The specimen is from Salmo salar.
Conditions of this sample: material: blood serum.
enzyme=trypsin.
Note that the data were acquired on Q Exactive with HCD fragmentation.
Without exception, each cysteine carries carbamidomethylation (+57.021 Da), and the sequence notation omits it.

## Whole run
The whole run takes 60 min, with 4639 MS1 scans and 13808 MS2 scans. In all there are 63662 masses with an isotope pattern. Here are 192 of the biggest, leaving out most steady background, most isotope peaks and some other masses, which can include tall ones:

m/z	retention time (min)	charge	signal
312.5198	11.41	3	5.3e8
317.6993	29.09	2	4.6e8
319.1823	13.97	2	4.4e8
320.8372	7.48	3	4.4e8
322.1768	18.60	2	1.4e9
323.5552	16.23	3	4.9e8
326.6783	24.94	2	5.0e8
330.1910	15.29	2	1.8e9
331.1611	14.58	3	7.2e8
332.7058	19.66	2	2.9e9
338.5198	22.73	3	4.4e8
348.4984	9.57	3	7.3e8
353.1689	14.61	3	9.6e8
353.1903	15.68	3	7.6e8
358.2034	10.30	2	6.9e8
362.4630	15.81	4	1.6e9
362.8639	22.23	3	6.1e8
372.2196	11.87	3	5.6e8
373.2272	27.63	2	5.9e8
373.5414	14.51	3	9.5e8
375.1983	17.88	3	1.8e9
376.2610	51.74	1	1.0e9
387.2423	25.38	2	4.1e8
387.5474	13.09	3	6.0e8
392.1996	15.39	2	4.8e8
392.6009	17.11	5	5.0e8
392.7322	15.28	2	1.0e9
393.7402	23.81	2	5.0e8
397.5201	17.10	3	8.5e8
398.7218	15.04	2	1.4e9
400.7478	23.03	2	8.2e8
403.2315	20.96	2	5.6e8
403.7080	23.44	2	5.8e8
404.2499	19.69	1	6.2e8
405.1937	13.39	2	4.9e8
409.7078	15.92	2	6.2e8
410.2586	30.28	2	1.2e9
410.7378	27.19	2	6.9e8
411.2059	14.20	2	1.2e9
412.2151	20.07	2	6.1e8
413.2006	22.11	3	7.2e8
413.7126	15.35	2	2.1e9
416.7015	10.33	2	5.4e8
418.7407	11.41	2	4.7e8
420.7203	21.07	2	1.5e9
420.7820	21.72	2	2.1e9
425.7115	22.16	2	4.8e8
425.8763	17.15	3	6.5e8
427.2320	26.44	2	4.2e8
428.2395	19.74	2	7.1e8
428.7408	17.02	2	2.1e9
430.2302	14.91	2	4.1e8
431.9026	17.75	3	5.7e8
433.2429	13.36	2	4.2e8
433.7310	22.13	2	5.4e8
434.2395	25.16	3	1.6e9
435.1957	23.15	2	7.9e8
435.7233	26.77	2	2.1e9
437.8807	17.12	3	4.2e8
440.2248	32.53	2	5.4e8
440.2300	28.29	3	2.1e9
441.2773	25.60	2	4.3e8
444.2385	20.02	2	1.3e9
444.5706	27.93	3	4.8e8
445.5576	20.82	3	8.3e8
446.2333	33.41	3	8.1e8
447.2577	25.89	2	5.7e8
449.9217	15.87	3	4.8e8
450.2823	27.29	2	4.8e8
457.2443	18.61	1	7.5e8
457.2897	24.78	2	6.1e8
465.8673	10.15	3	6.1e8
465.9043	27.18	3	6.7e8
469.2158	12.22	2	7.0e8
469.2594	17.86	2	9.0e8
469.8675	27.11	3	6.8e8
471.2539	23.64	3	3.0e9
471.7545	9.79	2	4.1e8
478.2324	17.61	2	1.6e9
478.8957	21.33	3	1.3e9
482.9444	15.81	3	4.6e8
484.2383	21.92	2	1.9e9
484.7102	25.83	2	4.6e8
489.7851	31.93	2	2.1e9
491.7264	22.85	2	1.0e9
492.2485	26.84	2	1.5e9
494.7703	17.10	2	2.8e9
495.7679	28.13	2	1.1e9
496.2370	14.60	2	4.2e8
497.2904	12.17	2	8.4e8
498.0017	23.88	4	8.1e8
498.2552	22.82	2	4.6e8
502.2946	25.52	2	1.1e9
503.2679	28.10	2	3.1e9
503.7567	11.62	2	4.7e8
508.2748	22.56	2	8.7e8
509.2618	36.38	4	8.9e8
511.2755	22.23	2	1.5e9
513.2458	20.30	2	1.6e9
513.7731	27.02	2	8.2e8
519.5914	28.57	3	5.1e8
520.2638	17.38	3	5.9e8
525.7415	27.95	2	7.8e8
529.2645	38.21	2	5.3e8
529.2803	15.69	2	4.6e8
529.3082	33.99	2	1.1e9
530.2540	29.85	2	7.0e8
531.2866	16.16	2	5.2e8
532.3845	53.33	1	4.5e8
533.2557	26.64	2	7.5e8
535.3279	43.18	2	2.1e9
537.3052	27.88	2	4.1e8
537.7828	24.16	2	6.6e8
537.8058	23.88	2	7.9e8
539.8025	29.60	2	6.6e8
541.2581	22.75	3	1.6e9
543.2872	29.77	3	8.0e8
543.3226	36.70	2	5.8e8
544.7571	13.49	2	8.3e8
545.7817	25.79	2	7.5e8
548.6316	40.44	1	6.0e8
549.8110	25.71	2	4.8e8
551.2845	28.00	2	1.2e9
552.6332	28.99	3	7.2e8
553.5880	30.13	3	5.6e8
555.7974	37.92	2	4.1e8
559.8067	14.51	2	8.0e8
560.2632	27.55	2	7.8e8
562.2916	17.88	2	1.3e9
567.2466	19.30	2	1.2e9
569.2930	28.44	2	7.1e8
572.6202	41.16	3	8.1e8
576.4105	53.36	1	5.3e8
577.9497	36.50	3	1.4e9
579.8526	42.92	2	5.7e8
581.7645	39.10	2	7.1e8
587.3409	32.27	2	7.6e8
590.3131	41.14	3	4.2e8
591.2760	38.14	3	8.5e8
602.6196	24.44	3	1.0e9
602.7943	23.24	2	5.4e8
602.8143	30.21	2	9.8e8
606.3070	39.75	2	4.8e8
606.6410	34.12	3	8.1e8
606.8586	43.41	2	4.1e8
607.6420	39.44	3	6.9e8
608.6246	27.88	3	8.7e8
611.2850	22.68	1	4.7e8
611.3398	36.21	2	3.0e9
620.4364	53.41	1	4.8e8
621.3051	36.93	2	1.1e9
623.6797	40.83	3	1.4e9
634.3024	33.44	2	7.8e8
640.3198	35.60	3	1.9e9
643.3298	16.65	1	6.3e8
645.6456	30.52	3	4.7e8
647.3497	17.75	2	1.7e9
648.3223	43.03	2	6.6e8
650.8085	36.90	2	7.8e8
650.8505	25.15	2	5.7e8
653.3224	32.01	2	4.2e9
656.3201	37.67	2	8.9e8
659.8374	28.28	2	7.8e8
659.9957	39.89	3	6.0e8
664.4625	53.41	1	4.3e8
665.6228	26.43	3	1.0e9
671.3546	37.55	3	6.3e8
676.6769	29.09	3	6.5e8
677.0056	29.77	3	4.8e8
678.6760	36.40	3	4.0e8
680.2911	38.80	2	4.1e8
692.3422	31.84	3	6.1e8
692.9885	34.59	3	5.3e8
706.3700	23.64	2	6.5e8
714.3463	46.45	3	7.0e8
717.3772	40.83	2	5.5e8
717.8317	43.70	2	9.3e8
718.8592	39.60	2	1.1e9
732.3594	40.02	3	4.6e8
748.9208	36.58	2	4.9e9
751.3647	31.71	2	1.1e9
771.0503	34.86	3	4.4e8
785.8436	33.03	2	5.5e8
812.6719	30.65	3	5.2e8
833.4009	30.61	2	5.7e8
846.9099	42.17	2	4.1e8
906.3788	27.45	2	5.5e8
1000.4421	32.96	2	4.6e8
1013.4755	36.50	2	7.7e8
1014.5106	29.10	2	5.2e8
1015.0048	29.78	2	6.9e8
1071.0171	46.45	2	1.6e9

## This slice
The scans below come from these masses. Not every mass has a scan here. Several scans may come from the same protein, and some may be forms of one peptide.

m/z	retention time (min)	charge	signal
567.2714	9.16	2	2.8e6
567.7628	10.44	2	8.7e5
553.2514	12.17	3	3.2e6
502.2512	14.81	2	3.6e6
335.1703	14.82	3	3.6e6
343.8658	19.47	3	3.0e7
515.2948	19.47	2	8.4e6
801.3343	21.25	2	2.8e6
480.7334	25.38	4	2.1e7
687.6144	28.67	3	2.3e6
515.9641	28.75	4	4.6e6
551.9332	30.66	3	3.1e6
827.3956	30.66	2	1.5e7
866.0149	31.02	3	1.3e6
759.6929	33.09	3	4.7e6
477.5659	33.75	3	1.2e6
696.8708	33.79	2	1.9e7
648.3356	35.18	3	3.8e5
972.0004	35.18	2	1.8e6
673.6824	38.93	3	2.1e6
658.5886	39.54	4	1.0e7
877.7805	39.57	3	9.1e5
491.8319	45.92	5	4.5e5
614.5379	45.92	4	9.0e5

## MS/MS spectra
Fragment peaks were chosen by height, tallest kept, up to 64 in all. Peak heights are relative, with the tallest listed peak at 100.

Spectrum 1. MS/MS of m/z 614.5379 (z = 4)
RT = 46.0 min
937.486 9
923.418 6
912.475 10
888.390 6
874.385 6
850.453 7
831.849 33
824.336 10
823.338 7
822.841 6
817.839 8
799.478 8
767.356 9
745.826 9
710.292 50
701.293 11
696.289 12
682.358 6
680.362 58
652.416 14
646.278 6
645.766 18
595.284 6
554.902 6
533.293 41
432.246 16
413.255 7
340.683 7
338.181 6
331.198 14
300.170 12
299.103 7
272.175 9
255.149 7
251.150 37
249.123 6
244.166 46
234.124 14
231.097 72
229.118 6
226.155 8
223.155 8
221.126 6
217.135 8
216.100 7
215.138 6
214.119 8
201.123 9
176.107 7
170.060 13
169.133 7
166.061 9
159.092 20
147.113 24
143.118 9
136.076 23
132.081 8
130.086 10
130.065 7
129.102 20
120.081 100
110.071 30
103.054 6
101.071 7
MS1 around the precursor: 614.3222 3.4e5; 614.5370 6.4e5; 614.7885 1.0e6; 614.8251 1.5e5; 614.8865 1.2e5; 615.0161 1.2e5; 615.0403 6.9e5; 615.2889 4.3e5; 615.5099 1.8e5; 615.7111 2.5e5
Identified fragments:
immonium F: 120.081
y(6)+: 680.362
b(12)++: 710.292
y(2)+: 244.166
y(5)+: 533.293
b(2)+: 251.150
b(15)++: 831.849
immonium H: 110.071
y(1)+: 147.113
y(1)-H2O+: 129.102
b(11)++: 645.766
y(4)+: 432.246
y(3)+: 331.198
y(1)-NH3+: 130.086
internal LS: 201.123
internal NV: 214.119
a(2)+: 223.155
y(2)-H2O+: 226.155
immonium Q: 101.071
b(15)-NH3++: 823.338
y(6)++: 340.683
internal FT: 249.123
internal FT-CO: 221.126
b(3)+: 338.181
b(16)++: 888.390
b(5)+: 595.284
b(8)+: 923.418
b(15)-H2O++: 822.841
internal EV: 229.118
Proposed peptide: LHSEQDNVLSEEVSGIFTTSPK, carrying a calcium ion in place of two protons (+37.947 Da) at an undetermined site
Posterior probability: 0.90

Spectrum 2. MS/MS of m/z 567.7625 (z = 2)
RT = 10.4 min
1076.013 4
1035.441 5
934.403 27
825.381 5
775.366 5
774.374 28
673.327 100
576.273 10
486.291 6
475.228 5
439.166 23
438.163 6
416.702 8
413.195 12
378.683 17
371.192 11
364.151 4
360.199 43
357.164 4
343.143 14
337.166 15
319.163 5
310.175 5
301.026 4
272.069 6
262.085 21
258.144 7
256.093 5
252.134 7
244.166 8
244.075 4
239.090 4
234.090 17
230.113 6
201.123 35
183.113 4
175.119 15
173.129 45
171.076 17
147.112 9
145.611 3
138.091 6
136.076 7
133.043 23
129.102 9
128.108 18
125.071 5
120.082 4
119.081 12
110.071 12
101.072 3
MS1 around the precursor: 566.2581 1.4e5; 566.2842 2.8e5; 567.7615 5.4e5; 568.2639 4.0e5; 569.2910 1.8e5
Identified fragments:
y(6)+: 673.327
a(2)+: 173.129
y(3)+: 360.199
b(2)+: 201.123
y(7)+: 774.374
y(8)+: 934.403
immonium C(cam): 133.043
internal TC: 262.085
y(7)-H2O++: 378.683
internal TC-CO: 234.090
y(6)++: 337.166
y(1)+: 175.119
b(3)-H2O+: 343.143
y(5)+: 576.273
y(4)+: 475.228
internal TC-H2O: 244.075
b(2)-H2O+: 183.113
immonium Q: 101.072
Proposed peptide: VTCTPTN[Deamidated]GQR
Posterior probability: 0.99

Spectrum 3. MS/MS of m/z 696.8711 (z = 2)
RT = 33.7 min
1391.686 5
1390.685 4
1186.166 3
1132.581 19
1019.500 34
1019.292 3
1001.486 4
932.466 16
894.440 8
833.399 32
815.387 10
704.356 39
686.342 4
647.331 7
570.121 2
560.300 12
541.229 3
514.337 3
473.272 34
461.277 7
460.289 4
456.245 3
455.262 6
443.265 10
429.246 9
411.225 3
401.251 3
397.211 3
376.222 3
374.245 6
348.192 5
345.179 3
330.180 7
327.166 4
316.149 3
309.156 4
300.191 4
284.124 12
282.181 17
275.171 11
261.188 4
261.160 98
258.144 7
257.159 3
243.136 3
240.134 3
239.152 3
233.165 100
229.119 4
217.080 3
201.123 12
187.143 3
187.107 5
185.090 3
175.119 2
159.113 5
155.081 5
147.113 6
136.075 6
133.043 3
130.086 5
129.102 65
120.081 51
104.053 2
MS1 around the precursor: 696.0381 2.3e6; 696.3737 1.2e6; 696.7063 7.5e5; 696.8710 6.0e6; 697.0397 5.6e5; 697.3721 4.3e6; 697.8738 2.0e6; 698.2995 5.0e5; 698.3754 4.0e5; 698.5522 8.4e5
Identified fragments:
a(2)+: 233.165
b(2)+: 261.160
y(1)-H2O+: 129.102
immonium F: 120.081
y(7)+: 704.356
y(4)+: 473.272
y(10)+: 1019.500
y(8)+: 833.399
y(11)+: 1132.581
internal LSV-H2O: 282.181
y(9)+: 932.466
y(5)+: 560.300
internal LS: 201.123
y(2)+: 275.171
y(8)-H2O+: 815.387
b(4)-H2O+: 443.265
internal FLS-H2O: 330.180
y(6)+: 647.331
b(4)+: 461.277
y(2)-NH3+: 258.144
b(3)+: 374.245
y(4)-H2O+: 455.262
y(1)+: 147.113
internal SV: 187.107
internal FLS: 348.192
y(1)-NH3+: 130.086
internal SV-CO: 159.113
internal LSV: 300.191
internal VE: 229.119
internal PTQ-H2O: 309.156
y(10)-H2O+: 1001.486
internal PTQ: 327.166
y(7)-H2O+: 686.342
y(4)-NH3+: 456.245
internal SVE: 316.149
y(2)-H2O+: 257.159
y(3)+: 376.222
internal SP: 185.090
Proposed peptide: LFLSVEGSSPTQK
Posterior probability: 0.99

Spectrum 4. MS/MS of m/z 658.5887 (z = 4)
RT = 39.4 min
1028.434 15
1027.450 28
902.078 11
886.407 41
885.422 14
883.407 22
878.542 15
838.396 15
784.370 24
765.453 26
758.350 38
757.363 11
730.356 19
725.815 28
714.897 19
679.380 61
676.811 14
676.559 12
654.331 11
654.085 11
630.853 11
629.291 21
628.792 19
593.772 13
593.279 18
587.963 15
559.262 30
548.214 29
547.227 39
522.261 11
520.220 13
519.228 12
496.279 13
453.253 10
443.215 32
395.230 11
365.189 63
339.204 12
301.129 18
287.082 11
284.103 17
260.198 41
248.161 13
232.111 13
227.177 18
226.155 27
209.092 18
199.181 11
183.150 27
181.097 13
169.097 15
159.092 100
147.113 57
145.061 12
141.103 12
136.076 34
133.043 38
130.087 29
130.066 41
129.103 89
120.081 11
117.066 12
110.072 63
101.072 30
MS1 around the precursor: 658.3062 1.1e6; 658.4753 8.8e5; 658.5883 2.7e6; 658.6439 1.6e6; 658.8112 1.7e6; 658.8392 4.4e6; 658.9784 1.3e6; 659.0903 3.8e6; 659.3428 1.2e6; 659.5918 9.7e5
Identified fragments:
immonium W: 159.092
y(1)-H2O+: 129.103
immonium H: 110.072
y(12)++: 679.380
y(1)+: 147.113
y(2)+: 260.198
b(8)-NH3+: 886.407
b(5)-H2O+: 547.227
b(7)-NH3+: 758.350
immonium Y: 136.076
b(8)-H2O++: 443.215
a(1)+: 101.072
b(5)-NH3+: 548.214
y(1)-NH3+: 130.087
y(6)+: 765.453
b(11)-NH3++: 629.291
y(13)++: 714.897
b(11)-H2O++: 628.792
b(10)-H2O++: 593.279
b(2)-NH3+: 209.092
internal IL: 227.177
internal WN: 301.129
y(7)+: 878.542
internal AP: 169.097
b(8)-H2O+: 885.422
b(10)-NH3++: 593.772
internal AP-CO: 141.103
y(8)+++: 339.204
internal IL-CO: 199.181
precursor-H2O++++: 654.085
b(7)-H2O+: 757.363
precursor-NH3++++: 654.331
y(11)++: 630.853
y(12)+++: 453.253
Proposed peptide: QPDSHPIQWNAPASSHITQYILK
Posterior probability: 0.90

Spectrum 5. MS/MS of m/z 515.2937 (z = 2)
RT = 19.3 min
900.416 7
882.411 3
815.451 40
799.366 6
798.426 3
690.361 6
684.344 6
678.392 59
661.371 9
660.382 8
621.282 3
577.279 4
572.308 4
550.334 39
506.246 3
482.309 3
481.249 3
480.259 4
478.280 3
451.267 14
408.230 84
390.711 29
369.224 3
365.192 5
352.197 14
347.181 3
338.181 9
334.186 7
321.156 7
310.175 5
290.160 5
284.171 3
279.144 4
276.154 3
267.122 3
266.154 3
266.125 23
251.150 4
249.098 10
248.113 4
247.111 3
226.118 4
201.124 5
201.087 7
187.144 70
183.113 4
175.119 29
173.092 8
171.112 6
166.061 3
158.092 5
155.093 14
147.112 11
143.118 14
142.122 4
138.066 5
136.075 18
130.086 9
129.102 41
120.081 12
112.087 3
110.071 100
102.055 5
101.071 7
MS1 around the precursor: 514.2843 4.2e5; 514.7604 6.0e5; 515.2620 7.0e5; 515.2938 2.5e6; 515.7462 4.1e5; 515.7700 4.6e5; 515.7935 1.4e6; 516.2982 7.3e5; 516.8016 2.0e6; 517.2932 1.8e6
Identified fragments:
immonium H: 110.071
y(6)++: 408.230
a(2)+: 187.144
y(5)+: 678.392
y(6)+: 815.451
y(4)+: 550.334
y(1)+: 175.119
internal HQ: 266.125
immonium Y: 136.075
y(3)+: 451.267
b(3)+: 352.197
y(2)+: 338.181
y(5)-NH3+: 661.371
b(3)-H2O+: 334.186
y(2)-NH3+: 321.156
immonium Q: 101.071
internal HQV: 365.192
y(1)-NH3+: 158.092
b(4)+: 480.259
internal IH: 251.150
internal IHQV: 478.280
immonium R-NH3: 112.087
y(6)-NH3+: 798.426
Proposed peptide: TIHQVLYR
Posterior probability: 0.99

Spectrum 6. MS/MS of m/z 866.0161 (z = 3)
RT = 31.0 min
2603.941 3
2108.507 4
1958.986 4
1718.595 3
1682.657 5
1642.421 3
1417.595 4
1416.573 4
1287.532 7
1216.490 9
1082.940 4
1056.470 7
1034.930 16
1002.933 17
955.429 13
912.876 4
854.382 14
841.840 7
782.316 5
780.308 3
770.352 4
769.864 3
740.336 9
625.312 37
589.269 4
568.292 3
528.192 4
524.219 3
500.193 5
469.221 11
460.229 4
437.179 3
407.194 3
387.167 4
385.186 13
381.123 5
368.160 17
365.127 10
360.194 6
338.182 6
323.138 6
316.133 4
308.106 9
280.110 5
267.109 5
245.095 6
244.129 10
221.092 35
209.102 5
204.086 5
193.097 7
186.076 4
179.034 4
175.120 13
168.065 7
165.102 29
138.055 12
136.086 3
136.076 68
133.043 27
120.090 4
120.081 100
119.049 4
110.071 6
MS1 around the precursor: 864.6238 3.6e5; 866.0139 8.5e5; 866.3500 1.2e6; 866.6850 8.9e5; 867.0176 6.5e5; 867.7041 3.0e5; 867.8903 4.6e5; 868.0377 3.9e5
Identified fragments:
immonium F: 120.081
immonium Y: 136.076
y(5)+: 625.312
b(2)+: 221.092
immonium C(cam): 133.043
b(3)+: 368.160
y(18)-CH4SO++: 1002.933
y(18)++: 1034.930
y(7)+: 854.382
y(8)+: 955.429
y(1)+: 175.120
y(3)+: 469.221
internal GFC: 365.127
y(10)+: 1216.490
y(6)+: 740.336
internal FC: 308.106
y(9)+: 1056.470
y(14)++: 841.840
a(2)+: 193.097
y(11)+: 1287.532
y(2)+: 338.182
internal PM[Oxidation]: 245.095
immonium H: 110.071
a(4)+: 500.193
internal HE: 267.109
internal AH: 209.102
y(14)+: 1682.657
internal FC-CO: 280.110
internal PM[Oxidation]A: 316.133
internal PM[Oxidation]AA: 387.167
b(4)+: 528.192
y(12)+: 1416.573
y(16)++: 912.876
y(4)+: 568.292
Proposed peptide: YGFCPM[Oxidation]AAHEEACTTNDGVMYR
Posterior probability: 0.99

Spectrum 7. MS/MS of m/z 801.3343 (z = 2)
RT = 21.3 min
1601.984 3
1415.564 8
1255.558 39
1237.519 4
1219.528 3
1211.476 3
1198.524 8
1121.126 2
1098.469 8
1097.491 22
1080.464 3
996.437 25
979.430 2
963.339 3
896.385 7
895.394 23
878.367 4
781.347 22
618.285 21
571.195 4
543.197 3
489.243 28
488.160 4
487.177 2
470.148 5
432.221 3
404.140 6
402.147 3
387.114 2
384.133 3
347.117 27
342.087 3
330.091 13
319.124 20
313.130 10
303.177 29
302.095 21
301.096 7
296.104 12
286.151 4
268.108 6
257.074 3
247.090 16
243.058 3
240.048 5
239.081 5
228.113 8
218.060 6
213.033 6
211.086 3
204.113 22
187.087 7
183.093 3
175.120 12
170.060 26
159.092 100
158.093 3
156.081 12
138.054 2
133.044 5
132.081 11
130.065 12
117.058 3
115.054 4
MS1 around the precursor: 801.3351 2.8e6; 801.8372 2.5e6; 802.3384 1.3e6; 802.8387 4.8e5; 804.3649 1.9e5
Identified fragments:
immonium W: 159.092
y(11)+: 1255.558
y(2)+: 303.177
y(4)+: 489.243
b(2)+: 347.117
y(8)+: 996.437
y(7)+: 895.394
y(9)+: 1097.491
y(6)+: 781.347
y(5)+: 618.285
a(2)+: 319.124
y(1)+: 175.120
y(10)+: 1198.524
internal CG: 218.060
b(3)+: 404.140
immonium C(cam): 133.044
y(7)-NH3+: 878.367
y(2)-NH3+: 286.151
y(3)+: 432.221
y(1)-NH3+: 158.093
y(9)-NH3+: 1080.464
b(4)-H2O+: 487.177
Proposed peptide: WCGTTTNYEGEQR
Posterior probability: 0.99

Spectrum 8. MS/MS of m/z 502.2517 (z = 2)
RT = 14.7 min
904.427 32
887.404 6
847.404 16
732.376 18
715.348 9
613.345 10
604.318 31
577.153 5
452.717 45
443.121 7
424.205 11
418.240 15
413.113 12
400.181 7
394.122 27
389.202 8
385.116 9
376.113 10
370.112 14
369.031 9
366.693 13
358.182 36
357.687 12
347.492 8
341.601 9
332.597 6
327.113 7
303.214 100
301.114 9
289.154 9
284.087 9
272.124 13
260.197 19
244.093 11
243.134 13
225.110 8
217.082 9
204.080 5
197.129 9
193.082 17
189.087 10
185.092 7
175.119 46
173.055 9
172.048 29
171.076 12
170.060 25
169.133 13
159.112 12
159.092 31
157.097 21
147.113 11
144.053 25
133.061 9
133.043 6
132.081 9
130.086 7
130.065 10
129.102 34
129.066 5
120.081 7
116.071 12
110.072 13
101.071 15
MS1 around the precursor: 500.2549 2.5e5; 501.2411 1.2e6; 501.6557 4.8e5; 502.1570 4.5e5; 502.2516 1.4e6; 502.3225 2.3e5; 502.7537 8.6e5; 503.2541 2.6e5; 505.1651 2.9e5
Identified fragments:
y(2)+: 303.214
y(1)+: 175.119
y(7)++: 452.717
y(5)-NH3++: 358.182
a(2)+: 129.102
y(7)+: 904.427
y(4)+: 604.318
immonium W: 159.092
b(2)+: 157.097
y(5)+: 732.376
y(6)+: 847.404
immonium Q: 101.071
y(3)+: 418.240
b(3)+: 272.124
y(5)++: 366.693
y(5)-H2O++: 357.687
internal DQ: 244.093
y(6)++: 424.205
y(5)-NH3+: 715.348
internal GD: 173.055
internal GDQ: 301.114
b(4)+: 400.181
y(7)-NH3+: 887.404
Proposed peptide: VGDQWDKR
Posterior probability: 0.99

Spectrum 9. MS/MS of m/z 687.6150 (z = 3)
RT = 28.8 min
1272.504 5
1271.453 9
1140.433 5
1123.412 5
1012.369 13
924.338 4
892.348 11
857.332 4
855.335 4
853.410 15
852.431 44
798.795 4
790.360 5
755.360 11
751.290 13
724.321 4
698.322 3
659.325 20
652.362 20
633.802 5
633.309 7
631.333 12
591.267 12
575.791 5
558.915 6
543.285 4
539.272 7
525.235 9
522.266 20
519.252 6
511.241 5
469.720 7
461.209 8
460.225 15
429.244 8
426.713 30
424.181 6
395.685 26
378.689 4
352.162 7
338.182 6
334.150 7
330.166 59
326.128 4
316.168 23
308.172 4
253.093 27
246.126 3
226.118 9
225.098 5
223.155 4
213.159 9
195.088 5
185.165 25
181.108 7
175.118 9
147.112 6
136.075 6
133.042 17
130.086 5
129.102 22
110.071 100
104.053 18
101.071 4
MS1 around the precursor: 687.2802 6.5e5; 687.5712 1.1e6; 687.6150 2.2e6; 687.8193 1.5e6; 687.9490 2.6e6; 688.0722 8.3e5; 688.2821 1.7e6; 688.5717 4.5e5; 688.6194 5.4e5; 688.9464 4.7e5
Identified fragments:
immonium H: 110.071
b(6)++: 330.166
b(2)+: 253.093
b(7)++: 395.685
internal VL-CO: 185.165
b(5)+: 522.266
b(6)+: 659.325
immonium M: 104.053
immonium C(cam): 133.042
y(4)+: 460.225
y(8)+: 1012.369
y(6)+: 751.290
a(6)+: 631.333
y(5)+: 591.267
y(10)+: 1271.453
y(1)+: 175.118
internal VL: 213.159
b(9)++: 525.235
b(8)++: 461.209
b(3)-H2O+: 334.150
b(3)+: 352.162
y(9)-NH3+: 1123.412
a(2)+: 225.098
y(9)+: 1140.433
b(7)+: 790.360
internal GH: 195.088
immonium Q: 101.071
internal GHM: 326.128
internal LGH: 308.172
y(13)++: 798.795
y(14)++: 855.335
Proposed peptide: HDVLGHMMQCTCMGNNR
Posterior probability: 0.99

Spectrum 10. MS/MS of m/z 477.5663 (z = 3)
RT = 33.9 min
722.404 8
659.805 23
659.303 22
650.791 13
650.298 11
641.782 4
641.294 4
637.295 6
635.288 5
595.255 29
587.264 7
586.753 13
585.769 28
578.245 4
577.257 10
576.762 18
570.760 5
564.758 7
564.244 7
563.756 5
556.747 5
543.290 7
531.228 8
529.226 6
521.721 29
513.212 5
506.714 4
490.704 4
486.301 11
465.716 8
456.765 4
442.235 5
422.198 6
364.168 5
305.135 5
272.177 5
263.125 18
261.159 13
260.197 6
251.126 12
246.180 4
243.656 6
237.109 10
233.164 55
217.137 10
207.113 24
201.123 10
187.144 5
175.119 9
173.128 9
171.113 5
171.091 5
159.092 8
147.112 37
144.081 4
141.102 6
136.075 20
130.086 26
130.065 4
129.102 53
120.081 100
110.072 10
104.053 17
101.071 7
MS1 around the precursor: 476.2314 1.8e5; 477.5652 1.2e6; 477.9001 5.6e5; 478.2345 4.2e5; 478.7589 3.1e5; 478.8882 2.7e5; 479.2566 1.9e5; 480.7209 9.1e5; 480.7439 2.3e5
Identified fragments:
immonium F: 120.081
a(2)+: 233.164
y(1)-H2O+: 129.102
y(1)+: 147.112
y(11)++: 585.769
y(1)-NH3+: 130.086
y(12)++ 13C: 659.805
y(12)++: 659.303
y(11)-H2O++: 576.762
b(2)+: 261.159
y(12)-NH3++: 650.791
y(12)-H2O++: 650.298
y(11)-NH3++: 577.257
internal LS: 201.123
internal LS-CO: 173.128
immonium Q: 101.071
y(10)++: 529.226
Proposed peptide: LFLSVEGSSPTQK and a calcium ion in place of two protons (+37.947 Da), position not fixed by the fragments
Posterior probability: 0.35
Alternatives: another sequence or form - 0.65

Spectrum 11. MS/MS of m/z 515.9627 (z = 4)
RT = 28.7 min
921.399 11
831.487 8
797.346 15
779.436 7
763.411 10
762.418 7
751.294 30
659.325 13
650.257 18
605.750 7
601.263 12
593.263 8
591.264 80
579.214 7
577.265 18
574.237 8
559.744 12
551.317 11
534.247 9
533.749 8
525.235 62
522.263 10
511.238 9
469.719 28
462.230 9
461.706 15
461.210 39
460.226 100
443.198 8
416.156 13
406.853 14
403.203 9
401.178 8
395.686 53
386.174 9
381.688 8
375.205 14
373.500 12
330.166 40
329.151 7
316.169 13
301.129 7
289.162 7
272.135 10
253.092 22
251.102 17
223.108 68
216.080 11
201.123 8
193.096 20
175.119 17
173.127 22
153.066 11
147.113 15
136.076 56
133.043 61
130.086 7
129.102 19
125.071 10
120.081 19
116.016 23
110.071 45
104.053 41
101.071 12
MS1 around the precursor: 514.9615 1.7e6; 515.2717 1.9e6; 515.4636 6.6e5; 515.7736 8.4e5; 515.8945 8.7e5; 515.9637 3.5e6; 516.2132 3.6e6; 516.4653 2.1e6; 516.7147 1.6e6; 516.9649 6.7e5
Same neutral mass as scan 9, in a different charge state and at about the same time. Shared peaks include that scan's b(6)++, b(7)++, b(8)++, b(9)++, y(1)+, y(4)+, y(5)+ and y(6)+.
Identified fragments:
y(4)+: 460.226
y(5)+: 591.264
b(9)++: 525.235
immonium C(cam): 133.043
b(7)++: 395.686
immonium H: 110.071
immonium M: 104.053
b(6)++: 330.166
b(8)++: 461.210
y(6)+: 751.294
b(2)+: 253.092
y(1)+: 175.119
b(6)+: 659.325
immonium Q: 101.071
b(8)+: 921.399
b(5)+: 522.263
y(2)-NH3+: 272.135
y(3)-NH3+: 386.174
y(3)+: 403.203
y(4)-NH3+: 443.198
y(5)-NH3+: 574.237
y(2)+: 289.162
Proposed peptide: HDVLGHMMQCTCMGNNR
Posterior probability: 0.99
Probably mixed in: DYHYAVGYDSPMK [z=3] - y(1)+ 147.113, y(3)+ 375.205, b(3)+ 416.156, y(5)+ 577.265, b(4)+ 579.214, b(5)+ 650.257, y(7)+ 797.346

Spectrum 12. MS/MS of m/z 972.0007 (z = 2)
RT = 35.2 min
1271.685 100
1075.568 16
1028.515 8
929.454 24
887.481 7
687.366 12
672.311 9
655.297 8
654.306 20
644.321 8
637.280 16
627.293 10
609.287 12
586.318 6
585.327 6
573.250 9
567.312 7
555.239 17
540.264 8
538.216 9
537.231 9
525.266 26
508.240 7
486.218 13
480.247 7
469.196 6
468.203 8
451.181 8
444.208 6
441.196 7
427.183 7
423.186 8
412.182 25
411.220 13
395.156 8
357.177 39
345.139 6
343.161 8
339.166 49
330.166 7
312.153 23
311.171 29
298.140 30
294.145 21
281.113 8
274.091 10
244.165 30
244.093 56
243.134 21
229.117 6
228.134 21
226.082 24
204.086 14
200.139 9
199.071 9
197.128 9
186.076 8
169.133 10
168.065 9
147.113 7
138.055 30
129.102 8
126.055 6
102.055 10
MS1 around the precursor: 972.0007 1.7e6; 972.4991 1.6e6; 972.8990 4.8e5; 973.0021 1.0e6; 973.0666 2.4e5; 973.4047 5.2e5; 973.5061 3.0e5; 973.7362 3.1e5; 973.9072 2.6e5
Identified fragments:
y(12)+: 1271.685
b(2)+: 244.093
b(3)-H2O+: 339.166
b(3)+: 357.177
y(2)+: 244.165
b(2)-H2O+: 226.082
internal DVP: 312.153
internal LE: 243.134
internal NL: 228.134
b(6)-H2O+: 654.306
b(5)-H2O+: 555.239
y(10)+: 1075.568
b(4)+: 486.218
y(6)+: 687.366
a(1)+: 102.055
internal VP-CO: 169.133
b(5)+: 573.250
internal NL-CO: 200.139
internal VP: 197.128
b(6)-NH3+: 655.297
y(1)-H2O+: 129.102
internal QDV: 343.161
y(1)+: 147.113
internal LES: 330.166
y(8)+: 887.481
internal NLES: 444.208
y(5)+: 586.318
internal PVSTTV: 585.327
b(4)-NH3+: 469.196
internal TQD: 345.139
Proposed peptide: ENLESVPVSTTVTQDVPK
Posterior probability: 0.99

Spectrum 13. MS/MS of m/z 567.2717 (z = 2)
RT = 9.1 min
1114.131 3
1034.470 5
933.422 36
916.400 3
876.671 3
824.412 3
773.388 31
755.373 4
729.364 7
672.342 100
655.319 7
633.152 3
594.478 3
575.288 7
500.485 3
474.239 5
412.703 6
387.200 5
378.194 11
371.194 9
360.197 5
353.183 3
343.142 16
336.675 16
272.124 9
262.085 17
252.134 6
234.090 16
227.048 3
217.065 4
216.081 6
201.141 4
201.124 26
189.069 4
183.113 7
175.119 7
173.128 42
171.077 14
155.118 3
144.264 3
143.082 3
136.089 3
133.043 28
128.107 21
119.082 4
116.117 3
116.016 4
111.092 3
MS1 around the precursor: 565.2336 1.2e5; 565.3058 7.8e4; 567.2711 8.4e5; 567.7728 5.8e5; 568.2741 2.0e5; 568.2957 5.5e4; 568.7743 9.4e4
Compared with scan 2, this peptide measures about 0.98 Da lighter. The peaks in common include scan 2's b(2)+, y(1)+ and y(3)+. Moved by the same mass, divided by the ion's charge: scan 2's y(4)+ to 474.239, y(5)+ to 575.288, y(6)+ to 672.342, y(6)++ to 336.675, y(7)+ to 773.388.
Identified fragments:
y(6)+: 672.342
a(2)+: 173.128
y(8)+: 933.422
y(7)+: 773.388
immonium C(cam): 133.043
b(2)+: 201.124
internal TC: 262.085
internal TC-CO: 234.090
y(6)++: 336.675
b(3)-H2O+: 343.142
y(7)-H2O++: 378.194
y(5)+: 575.288
y(1)+: 175.119
y(6)-NH3+: 655.319
b(2)-H2O+: 183.113
y(9)+: 1034.470
y(7)++: 387.200
y(4)+: 474.239
y(3)+: 360.197
y(7)-H2O+: 755.373
y(8)-NH3+: 916.400
Proposed peptide: VTCTPTNGQR
Posterior probability: 0.99

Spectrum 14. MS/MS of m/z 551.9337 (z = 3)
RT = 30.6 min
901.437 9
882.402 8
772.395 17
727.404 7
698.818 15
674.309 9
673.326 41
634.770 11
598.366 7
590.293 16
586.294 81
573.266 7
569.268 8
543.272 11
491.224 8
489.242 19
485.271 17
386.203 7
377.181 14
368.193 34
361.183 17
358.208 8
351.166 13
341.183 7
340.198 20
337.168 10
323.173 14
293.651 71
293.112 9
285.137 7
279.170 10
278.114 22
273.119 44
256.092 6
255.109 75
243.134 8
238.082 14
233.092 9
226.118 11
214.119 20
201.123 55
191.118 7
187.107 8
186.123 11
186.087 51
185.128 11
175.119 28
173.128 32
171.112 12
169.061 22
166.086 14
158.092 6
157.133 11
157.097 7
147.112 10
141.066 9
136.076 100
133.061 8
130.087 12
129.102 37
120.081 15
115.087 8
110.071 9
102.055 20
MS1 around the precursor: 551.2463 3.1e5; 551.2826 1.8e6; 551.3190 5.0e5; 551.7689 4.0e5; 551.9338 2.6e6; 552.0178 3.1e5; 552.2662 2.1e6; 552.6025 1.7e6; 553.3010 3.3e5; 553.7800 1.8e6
Identified fragments:
immonium Y: 136.076
y(5)+: 586.294
y(5)++: 293.651
y(6)+: 673.326
y(1)+: 175.119
b(2)+: 278.114
immonium E: 102.055
y(4)+: 489.242
y(7)+: 772.395
y(3)+: 361.183
b(5)+: 590.293
b(3)+: 377.181
y(6)++: 337.168
y(8)+: 901.437
y(5)-NH3+: 569.268
b(7)+: 882.402
b(4)+: 491.224
b(5)-NH3+: 573.266
y(5)-NH3++: 285.137
y(1)-NH3+: 158.092
Proposed peptide: YNVNVYEVSPQGER
Posterior probability: 0.99

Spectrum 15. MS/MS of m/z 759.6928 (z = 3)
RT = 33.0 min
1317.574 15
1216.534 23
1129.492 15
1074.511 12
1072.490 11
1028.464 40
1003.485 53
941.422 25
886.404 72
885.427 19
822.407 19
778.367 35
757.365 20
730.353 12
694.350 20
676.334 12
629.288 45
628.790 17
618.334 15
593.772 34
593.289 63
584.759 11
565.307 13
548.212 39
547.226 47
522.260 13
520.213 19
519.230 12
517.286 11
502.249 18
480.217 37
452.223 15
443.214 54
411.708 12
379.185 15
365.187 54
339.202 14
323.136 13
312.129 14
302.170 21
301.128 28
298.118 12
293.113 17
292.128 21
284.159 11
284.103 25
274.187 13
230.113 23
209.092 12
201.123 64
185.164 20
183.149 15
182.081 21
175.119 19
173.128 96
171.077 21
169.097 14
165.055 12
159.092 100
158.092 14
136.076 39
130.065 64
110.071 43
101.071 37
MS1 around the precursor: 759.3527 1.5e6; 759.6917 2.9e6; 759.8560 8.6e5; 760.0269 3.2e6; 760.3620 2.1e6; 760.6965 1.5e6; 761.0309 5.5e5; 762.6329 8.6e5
Identified fragments:
immonium W: 159.092
b(8)-NH3+: 886.404
b(8)-H2O++: 443.214
y(9)+: 1003.485
b(5)-H2O+: 547.226
b(11)-NH3++: 629.288
immonium H: 110.071
immonium Y: 136.076
b(5)-NH3+: 548.212
internal PASSH: 480.217
a(1)+: 101.071
b(10)-NH3++: 593.772
internal WN: 301.128
internal TQ: 230.113
y(1)+: 182.081
y(2)-H2O+: 292.128
b(7)-H2O+: 757.365
b(8)-H2O+: 885.427
y(9)++: 502.249
y(2)-NH3+: 293.113
b(11)-H2O++: 628.790
b(7)-H2O++: 379.185
b(8)++: 452.223
internal AP: 169.097
internal SSH: 312.129
internal PIQ: 339.202
b(3)-H2O+: 323.136
y(6)-H2O+: 730.353
b(2)-NH3+: 209.092
y(10)+: 1074.511
b(9)-NH3+: 1072.490
Proposed peptide: QPDSHPIQWNAPASSHITQY
Posterior probability: 0.60
Alternatives: another sequence or form - 0.40

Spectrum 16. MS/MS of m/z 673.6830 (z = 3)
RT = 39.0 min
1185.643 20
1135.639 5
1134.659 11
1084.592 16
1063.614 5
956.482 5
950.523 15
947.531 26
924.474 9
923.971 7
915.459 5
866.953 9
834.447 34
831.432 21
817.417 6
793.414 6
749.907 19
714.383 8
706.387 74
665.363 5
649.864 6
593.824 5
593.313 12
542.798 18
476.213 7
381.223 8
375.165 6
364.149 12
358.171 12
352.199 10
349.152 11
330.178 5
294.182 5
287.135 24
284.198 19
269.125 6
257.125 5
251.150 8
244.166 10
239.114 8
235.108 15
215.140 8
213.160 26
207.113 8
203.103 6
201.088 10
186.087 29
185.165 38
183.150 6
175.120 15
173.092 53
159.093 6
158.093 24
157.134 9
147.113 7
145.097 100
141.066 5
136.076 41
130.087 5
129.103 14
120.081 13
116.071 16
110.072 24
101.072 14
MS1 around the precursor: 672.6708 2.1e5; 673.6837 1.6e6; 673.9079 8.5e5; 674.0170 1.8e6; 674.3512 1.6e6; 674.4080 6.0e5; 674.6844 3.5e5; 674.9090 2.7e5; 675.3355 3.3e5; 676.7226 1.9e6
Identified fragments:
a(2)+: 145.097
y(6)+: 706.387
b(2)+: 173.092
immonium Y: 136.076
y(7)+: 834.447
internal AN: 186.087
y(8)+: 947.531
b(3)+: 287.135
immonium H: 110.072
y(1)-NH3+: 158.093
y(14)++: 831.432
y(10)+: 1185.643
y(13)++: 749.907
y(9)++: 542.798
y(9)+: 1084.592
y(1)+: 175.120
internal AY: 235.108
immonium Q: 101.072
internal YAE: 364.149
b(4)+: 358.171
y(10)++: 593.313
internal NAY: 349.152
internal AE: 201.088
internal ITH: 352.199
y(15)++: 866.953
y(16)++ 13C: 924.474
internal AY-CO: 207.113
internal IT: 215.140
internal TH: 239.114
internal HL: 251.150
y(12)++: 714.383
y(16)++: 923.971
y(7)-NH3+: 817.417
y(11)++: 649.864
b(3)-H2O+: 269.125
y(16)-NH3++: 915.459
internal ANA: 257.125
a(4)+: 330.178
Proposed peptide: TANAYAEITHLQPGTLYR
Posterior probability: 0.99

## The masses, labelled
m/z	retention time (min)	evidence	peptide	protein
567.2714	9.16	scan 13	VTCTPTNGQR	Fibronectin (A0ABM3D8R4)
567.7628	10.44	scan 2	VTCTPTN[Deamidated]GQR	Fibronectin (A0ABM3D8R4)
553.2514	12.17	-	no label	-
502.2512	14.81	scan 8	VGDQWDKR	Fibronectin (A0ABM3D8R4)
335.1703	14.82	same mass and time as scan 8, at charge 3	VGDQWDKR	Fibronectin (A0ABM3D8R4)
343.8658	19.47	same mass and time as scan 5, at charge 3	TIHQVLYR	Fibronectin (A0ABM3D8R4)
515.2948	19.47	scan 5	TIHQVLYR	Fibronectin (A0ABM3D8R4)
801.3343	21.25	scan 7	WCGTTTNYEGEQR	Fibronectin (A0ABM3D8R4)
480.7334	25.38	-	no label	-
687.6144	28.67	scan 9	HDVLGHMMQCTCMGNNR	Fibronectin (A0ABM3D8R4)
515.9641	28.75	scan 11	HDVLGHMMQCTCMGNNR	Fibronectin (A0ABM3D8R4)
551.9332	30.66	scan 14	YNVNVYEVSPQGER	Fibronectin (A0ABM3D8R4)
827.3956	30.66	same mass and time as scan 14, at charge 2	YNVNVYEVSPQGER	Fibronectin (A0ABM3D8R4)
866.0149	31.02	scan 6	YGFCPM[Oxidation]AAHEEACTTNDGVMYR	Fibronectin (A0ABM3D8R4)
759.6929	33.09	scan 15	QPDSHPIQWNAPASSHITQY (uncertain)	Fibronectin (A0ABM3D8R4), if the peptide is right
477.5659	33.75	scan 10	LFLSVEGSSPTQK, carrying a calcium ion in place of two protons (+37.947 Da) at an undetermined site (only a guess)	Fibronectin (A0ABM3D8R4), if the peptide is right
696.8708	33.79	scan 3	LFLSVEGSSPTQK	Fibronectin (A0ABM3D8R4)
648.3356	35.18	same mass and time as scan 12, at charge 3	ENLESVPVSTTVTQDVPK	Fibronectin (A0ABM3D8R4)
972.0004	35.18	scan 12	ENLESVPVSTTVTQDVPK	Fibronectin (A0ABM3D8R4)
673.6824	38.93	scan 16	TANAYAEITHLQPGTLYR	Fibronectin (A0ABM3D8R4)
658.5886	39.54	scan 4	QPDSHPIQWNAPASSHITQYILK	Fibronectin (A0ABM3D8R4)
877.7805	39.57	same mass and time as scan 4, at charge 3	QPDSHPIQWNAPASSHITQYILK	Fibronectin (A0ABM3D8R4)
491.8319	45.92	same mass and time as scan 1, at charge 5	LHSEQDNVLSEEVSGIFTTSPK plus a calcium ion in place of two protons (+37.947 Da), site not determined	Fibronectin (A0ABM3D8R4)
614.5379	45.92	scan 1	LHSEQDNVLSEEVSGIFTTSPK and a calcium ion in place of two protons (+37.947 Da), position not fixed by the fragments	Fibronectin (A0ABM3D8R4)

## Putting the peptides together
- Scans 1, 2, 3, 4, 5, 6, 7, 8, 9, 11, 12, 13, 14 and 16: 12 peptides of Fibronectin (LOC100380696, A0ABM3D8R4). These scans cover residues 454-513, 589-596, 632-654, 793-806, 966-983, 1038-1050, 1074-1095, 1216-1225 and 1260-1277 of its 2492 residues. Scans 10 and 15 may belong here too.